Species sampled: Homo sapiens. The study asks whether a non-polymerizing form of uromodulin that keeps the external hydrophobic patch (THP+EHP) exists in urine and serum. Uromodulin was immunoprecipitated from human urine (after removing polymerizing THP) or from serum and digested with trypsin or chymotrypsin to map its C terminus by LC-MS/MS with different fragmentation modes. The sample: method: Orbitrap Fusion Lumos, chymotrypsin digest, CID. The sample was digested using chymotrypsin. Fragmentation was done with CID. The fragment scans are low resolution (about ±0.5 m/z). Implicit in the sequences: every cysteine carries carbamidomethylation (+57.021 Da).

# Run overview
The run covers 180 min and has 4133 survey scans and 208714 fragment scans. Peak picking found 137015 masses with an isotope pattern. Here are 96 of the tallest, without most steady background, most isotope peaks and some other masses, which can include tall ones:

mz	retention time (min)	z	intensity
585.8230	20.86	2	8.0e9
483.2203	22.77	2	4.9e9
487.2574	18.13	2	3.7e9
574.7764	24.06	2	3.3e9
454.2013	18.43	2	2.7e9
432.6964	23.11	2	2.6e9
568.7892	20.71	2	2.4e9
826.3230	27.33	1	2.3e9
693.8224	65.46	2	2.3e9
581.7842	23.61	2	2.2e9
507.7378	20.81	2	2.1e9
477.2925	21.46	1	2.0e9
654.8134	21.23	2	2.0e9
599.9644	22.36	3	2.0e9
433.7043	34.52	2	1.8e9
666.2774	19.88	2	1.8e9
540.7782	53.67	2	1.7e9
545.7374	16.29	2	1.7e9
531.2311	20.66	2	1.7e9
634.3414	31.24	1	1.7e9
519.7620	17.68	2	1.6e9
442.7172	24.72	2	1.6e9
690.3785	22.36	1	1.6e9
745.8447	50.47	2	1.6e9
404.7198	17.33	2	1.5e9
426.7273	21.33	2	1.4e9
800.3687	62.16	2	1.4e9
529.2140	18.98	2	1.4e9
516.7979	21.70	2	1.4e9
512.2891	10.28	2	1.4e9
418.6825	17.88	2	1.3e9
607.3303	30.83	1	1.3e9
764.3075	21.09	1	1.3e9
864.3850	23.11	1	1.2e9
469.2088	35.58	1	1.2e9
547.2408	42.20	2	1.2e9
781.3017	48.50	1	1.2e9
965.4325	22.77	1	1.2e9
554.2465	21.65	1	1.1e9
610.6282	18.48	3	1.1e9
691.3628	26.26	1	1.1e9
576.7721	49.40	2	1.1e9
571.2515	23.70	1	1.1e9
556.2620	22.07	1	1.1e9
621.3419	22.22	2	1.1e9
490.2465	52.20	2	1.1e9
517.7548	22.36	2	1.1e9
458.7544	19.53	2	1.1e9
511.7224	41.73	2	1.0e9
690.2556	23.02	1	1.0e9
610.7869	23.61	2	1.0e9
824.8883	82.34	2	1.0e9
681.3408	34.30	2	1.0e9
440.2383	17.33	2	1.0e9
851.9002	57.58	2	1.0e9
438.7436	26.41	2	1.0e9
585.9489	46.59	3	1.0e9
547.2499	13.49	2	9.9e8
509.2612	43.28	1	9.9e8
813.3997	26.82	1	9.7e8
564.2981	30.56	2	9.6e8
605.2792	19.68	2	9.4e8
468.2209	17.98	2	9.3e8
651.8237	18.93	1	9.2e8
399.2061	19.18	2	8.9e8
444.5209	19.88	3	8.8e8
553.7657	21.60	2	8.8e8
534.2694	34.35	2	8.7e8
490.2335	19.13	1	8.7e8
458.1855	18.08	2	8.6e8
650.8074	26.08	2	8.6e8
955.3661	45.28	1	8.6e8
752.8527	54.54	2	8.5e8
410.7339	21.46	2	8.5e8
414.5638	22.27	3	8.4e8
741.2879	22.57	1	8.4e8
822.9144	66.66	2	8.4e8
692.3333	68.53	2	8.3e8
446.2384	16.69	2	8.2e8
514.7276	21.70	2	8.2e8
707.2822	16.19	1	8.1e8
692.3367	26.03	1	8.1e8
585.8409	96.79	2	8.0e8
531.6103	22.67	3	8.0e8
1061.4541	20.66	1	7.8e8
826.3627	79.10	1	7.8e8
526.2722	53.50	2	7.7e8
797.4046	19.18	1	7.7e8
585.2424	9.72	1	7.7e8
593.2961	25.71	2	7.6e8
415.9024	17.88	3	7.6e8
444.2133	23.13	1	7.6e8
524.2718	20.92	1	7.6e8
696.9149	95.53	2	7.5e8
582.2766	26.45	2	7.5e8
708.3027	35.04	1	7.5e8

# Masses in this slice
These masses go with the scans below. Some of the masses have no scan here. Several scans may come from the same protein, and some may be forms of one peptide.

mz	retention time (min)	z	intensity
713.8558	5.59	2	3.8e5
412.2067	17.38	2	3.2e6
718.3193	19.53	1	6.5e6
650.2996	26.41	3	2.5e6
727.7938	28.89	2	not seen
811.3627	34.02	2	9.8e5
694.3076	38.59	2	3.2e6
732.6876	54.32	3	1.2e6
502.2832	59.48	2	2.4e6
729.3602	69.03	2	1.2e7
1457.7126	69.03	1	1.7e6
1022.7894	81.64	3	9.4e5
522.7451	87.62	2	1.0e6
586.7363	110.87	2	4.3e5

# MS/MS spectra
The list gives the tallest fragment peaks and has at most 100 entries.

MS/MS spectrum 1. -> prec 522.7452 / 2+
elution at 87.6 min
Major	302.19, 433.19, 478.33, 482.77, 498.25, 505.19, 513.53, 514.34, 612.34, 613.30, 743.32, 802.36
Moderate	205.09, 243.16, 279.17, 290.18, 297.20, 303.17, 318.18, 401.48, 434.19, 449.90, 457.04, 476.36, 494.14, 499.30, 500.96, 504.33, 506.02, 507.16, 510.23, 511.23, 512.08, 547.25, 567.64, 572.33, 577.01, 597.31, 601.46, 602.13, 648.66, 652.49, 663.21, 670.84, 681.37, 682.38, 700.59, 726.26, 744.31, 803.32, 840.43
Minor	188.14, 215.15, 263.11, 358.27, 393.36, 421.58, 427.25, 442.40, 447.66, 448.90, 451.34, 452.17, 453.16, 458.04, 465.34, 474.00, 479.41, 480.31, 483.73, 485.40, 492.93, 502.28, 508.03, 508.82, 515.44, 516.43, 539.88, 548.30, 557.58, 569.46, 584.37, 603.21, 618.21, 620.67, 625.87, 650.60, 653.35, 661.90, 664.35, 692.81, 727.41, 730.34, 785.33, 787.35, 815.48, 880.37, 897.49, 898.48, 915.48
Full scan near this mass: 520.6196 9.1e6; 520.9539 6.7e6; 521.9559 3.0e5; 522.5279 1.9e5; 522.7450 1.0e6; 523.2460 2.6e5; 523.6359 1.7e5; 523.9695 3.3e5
Peak identities: [(205.09, "y(1)"), (215.15, "a(2)"), (243.16, "b(2)"), (302.19, "y(2)"), (427.25, "b(4)"), (433.19, "y(3)"), (434.19, "y(3) isotope"), (480.31, "b(5)-18"), (498.25, "b(5)"), (499.30, "b(5) isotope"), (513.53, "precursor-18(2+)"), (547.25, "y(4)"), (548.30, "y(4) isotope"), (612.34, "b(6)"), (613.30, "b(6) isotope"), (618.21, "y(5)"), (743.32, "b(7)"), (744.31, "b(7) isotope"), (785.33, "y(7)-17"), (802.36, "y(7)"), (803.32, "y(7) isotope"), (840.43, "b(8)")]
Plausible peptides:
* LEPSANMPW, 99%
Source protein: Elongation factor 1-alpha 1 (EEF1A1, P68104) (or a close relative)

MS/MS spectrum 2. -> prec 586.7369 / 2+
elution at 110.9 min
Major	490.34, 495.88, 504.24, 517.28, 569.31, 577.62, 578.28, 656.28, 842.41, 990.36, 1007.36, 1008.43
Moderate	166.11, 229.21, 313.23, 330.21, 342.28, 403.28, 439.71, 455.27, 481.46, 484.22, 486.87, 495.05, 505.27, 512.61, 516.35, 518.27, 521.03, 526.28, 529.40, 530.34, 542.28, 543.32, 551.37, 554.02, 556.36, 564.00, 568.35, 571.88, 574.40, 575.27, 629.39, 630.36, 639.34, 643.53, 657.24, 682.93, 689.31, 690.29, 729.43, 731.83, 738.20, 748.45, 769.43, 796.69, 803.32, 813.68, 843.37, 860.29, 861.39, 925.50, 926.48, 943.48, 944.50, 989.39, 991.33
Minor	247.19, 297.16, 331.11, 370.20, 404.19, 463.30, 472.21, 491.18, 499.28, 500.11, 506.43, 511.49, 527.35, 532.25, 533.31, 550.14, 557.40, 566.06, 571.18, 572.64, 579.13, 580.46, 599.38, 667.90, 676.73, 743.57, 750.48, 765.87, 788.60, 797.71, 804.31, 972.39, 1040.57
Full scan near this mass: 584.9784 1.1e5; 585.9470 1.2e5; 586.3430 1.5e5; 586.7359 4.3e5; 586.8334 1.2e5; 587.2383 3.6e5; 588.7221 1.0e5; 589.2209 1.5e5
Peak identities: [(166.11, "y(1)"), (370.20, "y(3)"), (484.22, "y(4)"), (499.28, "b(4)-18"), (517.28, "b(4)"), (518.27, "b(4) isotope"), (577.62, "precursor-18(2+)"), (656.28, "y(6)"), (657.24, "y(6) isotope"), (689.31, "b(6)"), (690.29, "b(6) isotope"), (803.32, "b(7)"), (804.31, "b(7) isotope"), (842.41, "y(7)"), (843.37, "y(7) isotope"), (860.29, "b(8)"), (861.39, "b(8) isotope"), (989.39, "b(9)-18"), (990.36, "b(9)-17"), (991.33, "b(9)-17 isotope"), (1007.36, "b(9)"), (1008.43, "b(9) isotope")]
Plausible peptides:
* NTDWGDNGFF, 99%
Source protein: Cathepsin B (CTSB, P07858)

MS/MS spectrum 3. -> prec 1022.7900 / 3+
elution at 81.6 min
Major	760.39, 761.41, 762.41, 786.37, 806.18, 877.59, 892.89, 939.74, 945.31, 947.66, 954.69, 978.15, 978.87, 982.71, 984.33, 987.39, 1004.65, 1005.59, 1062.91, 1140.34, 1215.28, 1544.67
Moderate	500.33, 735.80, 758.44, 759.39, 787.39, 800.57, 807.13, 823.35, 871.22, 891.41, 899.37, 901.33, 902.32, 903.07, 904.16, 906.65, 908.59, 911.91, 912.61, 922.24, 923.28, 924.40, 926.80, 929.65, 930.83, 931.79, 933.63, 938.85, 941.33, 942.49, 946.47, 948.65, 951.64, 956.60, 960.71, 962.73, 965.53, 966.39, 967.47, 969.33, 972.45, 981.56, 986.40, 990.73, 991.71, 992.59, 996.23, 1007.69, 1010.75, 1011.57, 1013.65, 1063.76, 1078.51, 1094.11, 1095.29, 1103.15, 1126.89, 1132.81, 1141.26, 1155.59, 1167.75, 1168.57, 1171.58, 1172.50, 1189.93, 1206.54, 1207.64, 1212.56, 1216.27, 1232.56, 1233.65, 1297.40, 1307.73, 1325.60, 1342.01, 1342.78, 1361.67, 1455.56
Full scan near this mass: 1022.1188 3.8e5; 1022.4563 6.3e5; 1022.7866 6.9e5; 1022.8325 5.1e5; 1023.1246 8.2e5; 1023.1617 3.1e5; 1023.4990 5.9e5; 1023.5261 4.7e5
Peak identities: [(760.39, "y(19)(3+)"), (786.37, "b(6)"), (787.39, "b(6) isotope"), (806.18, "b(13)(2+)"), (941.33, "y(8)"), (942.49, "y(8) isotope"), (947.66, "y(16)(2+)"), (1011.57, "b(8)"), (1062.91, "b(17)(2+)"), (1126.89, "b(18)(2+)"), (1140.34, "y(19)(2+)"), (1171.58, "b(9)"), (1172.50, "b(9) isotope"), (1212.56, "y(10)"), (1297.40, "y(21)(2+)"), (1325.60, "y(11)"), (1361.67, "y(22)(2+)")]
Plausible peptides:
* DAREQWPQCPTIKEIRDQGSCGSCW with an M+2 precursor, 95%
Source protein: Cathepsin B (CTSB, P07858)

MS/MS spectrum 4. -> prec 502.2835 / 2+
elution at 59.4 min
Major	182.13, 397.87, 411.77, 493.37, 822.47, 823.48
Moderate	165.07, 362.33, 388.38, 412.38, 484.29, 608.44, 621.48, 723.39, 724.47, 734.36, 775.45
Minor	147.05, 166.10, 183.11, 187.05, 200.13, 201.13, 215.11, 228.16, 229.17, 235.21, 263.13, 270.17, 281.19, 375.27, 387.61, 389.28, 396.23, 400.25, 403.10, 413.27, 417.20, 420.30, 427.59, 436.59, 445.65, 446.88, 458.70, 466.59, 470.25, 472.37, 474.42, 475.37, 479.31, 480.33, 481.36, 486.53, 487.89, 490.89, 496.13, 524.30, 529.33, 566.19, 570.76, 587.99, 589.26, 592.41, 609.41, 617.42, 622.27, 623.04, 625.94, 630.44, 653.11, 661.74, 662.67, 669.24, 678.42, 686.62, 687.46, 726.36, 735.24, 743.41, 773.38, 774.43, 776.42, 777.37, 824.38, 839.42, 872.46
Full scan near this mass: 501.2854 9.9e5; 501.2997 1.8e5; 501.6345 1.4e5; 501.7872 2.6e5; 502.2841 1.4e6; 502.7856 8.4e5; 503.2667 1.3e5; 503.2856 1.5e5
Peak identities: [(165.07, "y(1)-17"), (182.13, "y(1)"), (270.17, "b(2)"), (396.23, "y(3)"), (411.77, "b(7)(2+)"), (480.33, "b(4)"), (481.36, "b(4) isotope"), (493.37, "precursor-18(2+)"), (608.44, "b(5)"), (609.41, "b(5) isotope"), (723.39, "b(6)"), (724.47, "b(6) isotope"), (734.36, "y(6)"), (735.24, "y(6) isotope"), (822.47, "b(7)"), (823.48, "b(7) isotope")]
Plausible peptides:
* RLPLQDVY, 90%
Source protein: Elongation factor 1-alpha 1 (EEF1A1, P68104) (or a close relative)

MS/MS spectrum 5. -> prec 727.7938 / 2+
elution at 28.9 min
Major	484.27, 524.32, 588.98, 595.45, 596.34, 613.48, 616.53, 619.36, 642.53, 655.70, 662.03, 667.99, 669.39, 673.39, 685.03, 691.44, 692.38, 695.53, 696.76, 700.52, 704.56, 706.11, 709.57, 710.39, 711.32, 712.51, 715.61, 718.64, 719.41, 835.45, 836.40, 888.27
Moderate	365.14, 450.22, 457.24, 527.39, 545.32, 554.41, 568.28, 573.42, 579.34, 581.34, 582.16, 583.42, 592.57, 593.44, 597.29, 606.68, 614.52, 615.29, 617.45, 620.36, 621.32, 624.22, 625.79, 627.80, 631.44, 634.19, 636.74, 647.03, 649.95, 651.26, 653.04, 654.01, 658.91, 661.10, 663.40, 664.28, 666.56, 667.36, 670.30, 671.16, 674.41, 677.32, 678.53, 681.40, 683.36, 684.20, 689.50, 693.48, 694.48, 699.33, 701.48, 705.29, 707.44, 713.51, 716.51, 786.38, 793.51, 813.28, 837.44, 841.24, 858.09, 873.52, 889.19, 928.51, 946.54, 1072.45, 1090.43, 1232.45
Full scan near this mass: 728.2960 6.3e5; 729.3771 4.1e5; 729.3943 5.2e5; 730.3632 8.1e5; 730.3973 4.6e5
Peak identities: [(365.14, "y(2)"), (624.22, "b(5)-18"), (669.39, "y(5)"), (670.30, "y(5) isotope"), (681.40, "b(6)-18"), (699.33, "b(6)"), (718.64, "precursor-18(2+)"), (786.38, "b(7)"), (813.28, "y(7)"), (946.54, "b(8)"), (1072.45, "b(10)-18"), (1090.43, "b(10)"), (1232.45, "b(11)-18")]
Plausible peptides:
* EIRDQGSCGSCW, 99%
Source protein: Cathepsin B (CTSB, P07858)

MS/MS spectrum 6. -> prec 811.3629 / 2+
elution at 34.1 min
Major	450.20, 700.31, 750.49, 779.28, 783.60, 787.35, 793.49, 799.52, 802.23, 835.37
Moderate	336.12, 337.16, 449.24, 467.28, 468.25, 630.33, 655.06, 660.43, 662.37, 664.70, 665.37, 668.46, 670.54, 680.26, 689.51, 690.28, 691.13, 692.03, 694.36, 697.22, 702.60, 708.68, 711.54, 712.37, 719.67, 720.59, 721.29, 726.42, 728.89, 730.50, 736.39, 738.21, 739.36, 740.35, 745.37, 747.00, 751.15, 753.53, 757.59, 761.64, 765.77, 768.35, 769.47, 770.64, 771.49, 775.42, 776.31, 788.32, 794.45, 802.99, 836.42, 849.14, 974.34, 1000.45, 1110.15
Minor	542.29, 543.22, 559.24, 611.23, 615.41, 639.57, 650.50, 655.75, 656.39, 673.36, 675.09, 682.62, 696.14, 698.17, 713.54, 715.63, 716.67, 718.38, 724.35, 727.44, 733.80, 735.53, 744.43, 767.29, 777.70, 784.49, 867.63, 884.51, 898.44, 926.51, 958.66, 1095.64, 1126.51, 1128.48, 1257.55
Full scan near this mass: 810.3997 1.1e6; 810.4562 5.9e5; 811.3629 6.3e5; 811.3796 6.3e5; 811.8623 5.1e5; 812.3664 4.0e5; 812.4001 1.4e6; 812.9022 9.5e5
Peak identities: [(700.31, "b(14)(2+)"), (728.89, "b(15)(2+)"), (738.21, "y(7)"), (787.35, "b(8)"), (788.32, "b(8) isotope"), (802.23, "precursor-18(2+)"), (835.37, "y(8)"), (836.42, "y(8) isotope"), (884.51, "b(9)"), (1128.48, "b(11)"), (1257.55, "b(12)")]
Plausible peptides:
* VAGDSKNDPPM(ox)EAAGF, 98%
Source protein: Elongation factor 1-alpha 1 (EEF1A1, P68104) (or a close relative)

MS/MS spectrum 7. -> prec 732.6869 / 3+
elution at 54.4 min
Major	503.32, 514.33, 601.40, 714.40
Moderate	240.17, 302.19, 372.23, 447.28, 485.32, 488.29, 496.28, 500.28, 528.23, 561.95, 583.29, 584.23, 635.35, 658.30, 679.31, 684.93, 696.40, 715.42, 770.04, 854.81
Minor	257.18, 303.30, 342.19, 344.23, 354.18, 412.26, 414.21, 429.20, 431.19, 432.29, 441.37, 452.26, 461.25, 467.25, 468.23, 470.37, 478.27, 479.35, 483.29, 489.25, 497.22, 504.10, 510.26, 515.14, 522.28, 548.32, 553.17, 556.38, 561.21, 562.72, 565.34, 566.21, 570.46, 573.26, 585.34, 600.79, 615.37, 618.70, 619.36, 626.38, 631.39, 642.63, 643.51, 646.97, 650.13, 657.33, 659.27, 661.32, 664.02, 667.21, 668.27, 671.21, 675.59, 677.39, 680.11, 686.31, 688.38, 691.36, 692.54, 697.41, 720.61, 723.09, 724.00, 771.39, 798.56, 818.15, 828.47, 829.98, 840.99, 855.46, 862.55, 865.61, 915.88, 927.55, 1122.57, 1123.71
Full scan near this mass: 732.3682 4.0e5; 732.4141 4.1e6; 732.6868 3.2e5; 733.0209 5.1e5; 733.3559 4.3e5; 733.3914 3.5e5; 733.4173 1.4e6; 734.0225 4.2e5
Peak identities: [(342.19, "b(3)"), (488.29, "y(4)"), (489.25, "y(4) isotope"), (561.95, "b(10)-18(2+)"), (583.29, "y(5)-18"), (584.23, "y(5)-18 isotope"), (601.40, "y(5)"), (635.35, "b(11)(2+)"), (658.30, "y(6)"), (659.27, "y(6) isotope"), (684.93, "b(12)(2+)"), (770.04, "b(14)(2+)"), (798.56, "b(15)(2+)"), (828.47, "y(8)"), (927.55, "y(9)")]
Plausible peptides:
* RGQDHCGIESEVVAGIPRTD, 90%
Source protein: Cathepsin B (CTSB, P07858)

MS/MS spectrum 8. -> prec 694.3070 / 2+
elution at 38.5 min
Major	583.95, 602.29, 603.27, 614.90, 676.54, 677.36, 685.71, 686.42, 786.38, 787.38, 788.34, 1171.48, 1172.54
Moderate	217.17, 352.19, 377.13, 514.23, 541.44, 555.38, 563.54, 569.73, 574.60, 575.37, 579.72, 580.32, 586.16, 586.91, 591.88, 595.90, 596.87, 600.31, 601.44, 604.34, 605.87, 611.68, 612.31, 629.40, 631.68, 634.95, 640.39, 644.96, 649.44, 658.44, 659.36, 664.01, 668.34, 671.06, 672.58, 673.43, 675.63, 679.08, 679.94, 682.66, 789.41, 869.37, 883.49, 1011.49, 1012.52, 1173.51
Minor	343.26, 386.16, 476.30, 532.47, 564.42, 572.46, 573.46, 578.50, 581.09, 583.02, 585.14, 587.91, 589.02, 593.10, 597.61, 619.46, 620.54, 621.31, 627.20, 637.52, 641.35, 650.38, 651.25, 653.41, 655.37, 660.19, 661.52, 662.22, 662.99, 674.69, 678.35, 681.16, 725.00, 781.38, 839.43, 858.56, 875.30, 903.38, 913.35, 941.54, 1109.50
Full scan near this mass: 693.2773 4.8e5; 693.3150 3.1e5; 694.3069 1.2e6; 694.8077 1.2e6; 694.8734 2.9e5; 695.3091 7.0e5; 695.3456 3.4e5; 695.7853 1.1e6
Peak identities: [(217.17, "y(2)"), (343.26, "b(3)"), (377.13, "y(3)"), (600.31, "b(5)"), (602.29, "y(5)"), (603.27, "y(5) isotope"), (685.71, "precursor-18(2+)"), (786.38, "b(6)"), (787.38, "b(6) isotope"), (788.34, "y(6)"), (789.41, "y(6) isotope"), (883.49, "b(7)"), (1011.49, "b(8)"), (1012.52, "b(8) isotope"), (1171.48, "b(9)")]
Plausible peptides:
* DAREQWPQCPT, 99%
Source protein: Cathepsin B (CTSB, P07858)

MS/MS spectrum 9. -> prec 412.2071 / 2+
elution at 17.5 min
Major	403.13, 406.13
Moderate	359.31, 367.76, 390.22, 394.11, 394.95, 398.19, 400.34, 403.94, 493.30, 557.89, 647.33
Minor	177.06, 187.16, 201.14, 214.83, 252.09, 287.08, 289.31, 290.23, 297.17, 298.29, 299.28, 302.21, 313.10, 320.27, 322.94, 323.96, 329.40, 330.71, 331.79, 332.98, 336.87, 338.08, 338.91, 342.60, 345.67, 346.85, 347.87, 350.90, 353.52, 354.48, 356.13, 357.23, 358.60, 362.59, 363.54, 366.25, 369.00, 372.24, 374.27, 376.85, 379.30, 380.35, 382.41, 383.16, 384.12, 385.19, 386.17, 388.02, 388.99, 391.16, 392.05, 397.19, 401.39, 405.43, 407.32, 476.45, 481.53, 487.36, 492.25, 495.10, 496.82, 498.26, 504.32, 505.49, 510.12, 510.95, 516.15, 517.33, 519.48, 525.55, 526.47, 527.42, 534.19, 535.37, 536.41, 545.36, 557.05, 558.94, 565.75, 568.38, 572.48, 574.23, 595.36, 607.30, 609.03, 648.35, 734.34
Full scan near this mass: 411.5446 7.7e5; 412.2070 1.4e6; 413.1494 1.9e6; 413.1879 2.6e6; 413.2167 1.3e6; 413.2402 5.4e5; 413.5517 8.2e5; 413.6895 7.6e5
Peak identities: [(177.06, "y(2)"), (367.76, "b(7)(2+)"), (400.34, "y(4)-18"), (401.39, "y(4)-18 isotope"), (403.13, "precursor-18(2+)"), (406.13, "b(4)"), (407.32, "b(4) isotope"), (534.19, "b(5)"), (647.33, "b(6)"), (648.35, "b(6) isotope"), (734.34, "b(7)")]
Plausible peptides:
* NHPGQISA, 95%
Source protein: Elongation factor 1-alpha 1 (EEF1A1, P68104) (or a close relative)

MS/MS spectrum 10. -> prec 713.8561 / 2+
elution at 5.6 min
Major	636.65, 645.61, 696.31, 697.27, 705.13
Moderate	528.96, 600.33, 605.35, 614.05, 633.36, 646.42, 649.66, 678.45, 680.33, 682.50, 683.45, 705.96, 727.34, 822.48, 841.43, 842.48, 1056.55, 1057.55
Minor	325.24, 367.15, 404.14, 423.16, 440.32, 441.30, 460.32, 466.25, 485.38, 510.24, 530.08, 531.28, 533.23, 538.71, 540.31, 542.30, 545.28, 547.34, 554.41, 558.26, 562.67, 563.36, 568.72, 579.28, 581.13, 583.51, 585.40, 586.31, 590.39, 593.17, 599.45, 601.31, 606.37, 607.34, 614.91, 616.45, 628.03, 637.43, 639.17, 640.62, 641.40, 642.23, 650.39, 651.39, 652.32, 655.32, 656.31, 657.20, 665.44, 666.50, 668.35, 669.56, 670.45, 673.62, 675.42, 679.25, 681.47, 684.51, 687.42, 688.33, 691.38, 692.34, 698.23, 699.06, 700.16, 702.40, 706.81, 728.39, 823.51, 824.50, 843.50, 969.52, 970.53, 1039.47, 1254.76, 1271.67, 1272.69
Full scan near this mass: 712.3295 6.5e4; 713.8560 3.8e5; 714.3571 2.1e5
Peak identities: [(440.32, "b(5)-18"), (441.30, "y(3)"), (542.30, "y(4)"), (614.05, "y(11)(2+)"), (636.65, "b(12)(2+)"), (649.66, "y(12)(2+)"), (652.32, "y(5)-18"), (670.45, "y(5)"), (705.13, "precursor-18(2+)"), (727.34, "y(6)"), (728.39, "y(6) isotope"), (841.43, "y(7)"), (842.48, "y(7) isotope"), (1056.55, "y(9)"), (1271.67, "b(12)")]
Plausible peptides:
* EAGISKNGQTREH, 99%
Source protein: Elongation factor 1-alpha 1 (EEF1A1, P68104) (or a close relative)

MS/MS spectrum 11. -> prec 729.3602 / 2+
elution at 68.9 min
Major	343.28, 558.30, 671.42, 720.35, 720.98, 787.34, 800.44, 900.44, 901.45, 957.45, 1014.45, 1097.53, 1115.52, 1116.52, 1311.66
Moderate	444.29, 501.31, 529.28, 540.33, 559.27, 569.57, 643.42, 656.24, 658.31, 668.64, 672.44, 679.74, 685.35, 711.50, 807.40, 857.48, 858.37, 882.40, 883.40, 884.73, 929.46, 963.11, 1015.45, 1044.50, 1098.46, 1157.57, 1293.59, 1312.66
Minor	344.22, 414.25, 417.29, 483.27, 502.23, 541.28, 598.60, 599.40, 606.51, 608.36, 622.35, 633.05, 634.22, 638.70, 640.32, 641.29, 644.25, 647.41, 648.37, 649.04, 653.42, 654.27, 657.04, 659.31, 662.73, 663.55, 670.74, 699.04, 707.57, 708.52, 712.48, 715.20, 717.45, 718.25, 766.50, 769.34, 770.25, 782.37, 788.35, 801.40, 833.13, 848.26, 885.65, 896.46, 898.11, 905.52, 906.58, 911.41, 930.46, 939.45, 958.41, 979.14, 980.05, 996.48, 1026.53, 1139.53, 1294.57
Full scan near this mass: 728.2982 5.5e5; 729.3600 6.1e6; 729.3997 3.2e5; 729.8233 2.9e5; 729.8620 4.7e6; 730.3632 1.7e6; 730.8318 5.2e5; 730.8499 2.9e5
Peak identities: [(343.28, "y(3)"), (414.25, "y(4)"), (501.31, "a(5)"), (558.30, "b(11)(2+)"), (640.32, "y(6)-18"), (658.31, "y(6)"), (659.31, "y(6) isotope"), (720.35, "precursor-18(2+)"), (782.37, "b(8)-18"), (800.44, "b(8)"), (801.40, "b(8) isotope"), (929.46, "y(9) or b(9)"), (1026.53, "b(10)-18"), (1044.50, "b(10)"), (1097.53, "b(11)-18"), (1115.52, "b(11)"), (1116.52, "b(11) isotope")]
Plausible peptides:
* KEGDVTIGEDAPNL, 95%
Source protein: Serologically defined colon cancer antigen 8 (SDCCAG8, Q86SQ7)

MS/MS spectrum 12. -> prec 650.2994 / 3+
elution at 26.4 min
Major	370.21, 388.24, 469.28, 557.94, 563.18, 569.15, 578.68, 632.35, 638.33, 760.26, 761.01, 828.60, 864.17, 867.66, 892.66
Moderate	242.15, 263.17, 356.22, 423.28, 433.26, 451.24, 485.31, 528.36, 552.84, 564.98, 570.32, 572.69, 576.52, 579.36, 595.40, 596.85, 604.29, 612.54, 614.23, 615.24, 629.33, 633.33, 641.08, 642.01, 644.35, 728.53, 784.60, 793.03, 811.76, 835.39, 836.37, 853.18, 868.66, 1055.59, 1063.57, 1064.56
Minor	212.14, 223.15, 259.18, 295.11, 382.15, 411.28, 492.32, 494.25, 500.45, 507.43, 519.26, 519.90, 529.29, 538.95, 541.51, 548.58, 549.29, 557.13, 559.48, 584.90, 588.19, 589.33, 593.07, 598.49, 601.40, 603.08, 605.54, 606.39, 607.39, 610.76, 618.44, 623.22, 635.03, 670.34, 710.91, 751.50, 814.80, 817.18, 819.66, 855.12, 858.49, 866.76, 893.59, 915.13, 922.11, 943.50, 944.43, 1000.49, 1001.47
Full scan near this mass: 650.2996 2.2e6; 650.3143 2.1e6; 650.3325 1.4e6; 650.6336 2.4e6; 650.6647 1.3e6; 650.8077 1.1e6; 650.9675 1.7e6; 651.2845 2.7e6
Against scan 6, the neutral mass is about 327.17 Da heavier. Shared peaks include that scan's y(8). Moved by the same mass, divided by the ion's charge: scan 6's b(14)(2+) to 864.17 (b(17)(2+) here), b(15)(2+) to 892.66 (b(18)(2+) here).
Peak identities: [(223.15, "y(2)"), (494.25, "y(5)"), (552.84, "b(16)(3+)"), (557.94, "b(11)(2+)"), (576.52, "b(17)(3+)"), (595.40, "b(18)(3+)"), (641.08, "y(6)"), (642.01, "y(6) isotope"), (644.35, "precursor-18(3+)"), (670.34, "b(7)"), (728.53, "b(14)(2+)"), (793.03, "b(15)(2+)"), (828.60, "b(16)(2+)"), (835.39, "y(8)"), (836.37, "y(8) isotope"), (864.17, "b(17)(2+)"), (892.66, "b(18)(2+)")]
Plausible peptides:
* RGNVAGDSKNDPPM(ox)EAAGF, 98%
Source protein: Elongation factor 1-alpha 1 (EEF1A1, P68104) (or a close relative)

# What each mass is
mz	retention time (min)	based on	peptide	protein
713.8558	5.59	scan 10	EAGISKNGQTREH	EEF1A1 (or a close relative)
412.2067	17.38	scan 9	NHPGQISA	EEF1A1 (or a close relative)
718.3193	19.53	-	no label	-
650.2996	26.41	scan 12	RGNVAGDSKNDPPM(ox)EAAGF	EEF1A1 (or a close relative)
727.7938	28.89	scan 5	EIRDQGSCGSCW	CTSB
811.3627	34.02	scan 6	VAGDSKNDPPM(ox)EAAGF	EEF1A1 (or a close relative)
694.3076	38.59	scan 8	DAREQWPQCPT	CTSB
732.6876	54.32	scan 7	RGQDHCGIESEVVAGIPRTD	CTSB
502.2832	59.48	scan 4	RLPLQDVY	EEF1A1 (or a close relative)
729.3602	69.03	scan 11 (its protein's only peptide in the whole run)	KEGDVTIGEDAPNL	SDCCAG8 (rests on one peptide)
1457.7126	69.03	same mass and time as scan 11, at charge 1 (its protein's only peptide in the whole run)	KEGDVTIGEDAPNL	SDCCAG8 (rests on one peptide)
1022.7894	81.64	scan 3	DAREQWPQCPTIKEIRDQGSCGSCW with an M+2 precursor	CTSB
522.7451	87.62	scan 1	LEPSANMPW	EEF1A1 (or a close relative)
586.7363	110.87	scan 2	NTDWGDNGFF	CTSB

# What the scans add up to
- Scans 1, 4, 6, 9, 10 and 12: 6 peptides of Elongation factor 1-alpha 1 (EEF1A1, P68104). These scans cover residues 124-136, 202-210, 247-254, 322-340 and 348-355 of its 462 residues. Each could also come from a close relative.
- Scans 2, 3, 5, 7 and 8: 5 peptides of Cathepsin B (CTSB, P07858). These scans cover residues 85-109, 301-310 and 314-333 of its 339 residues.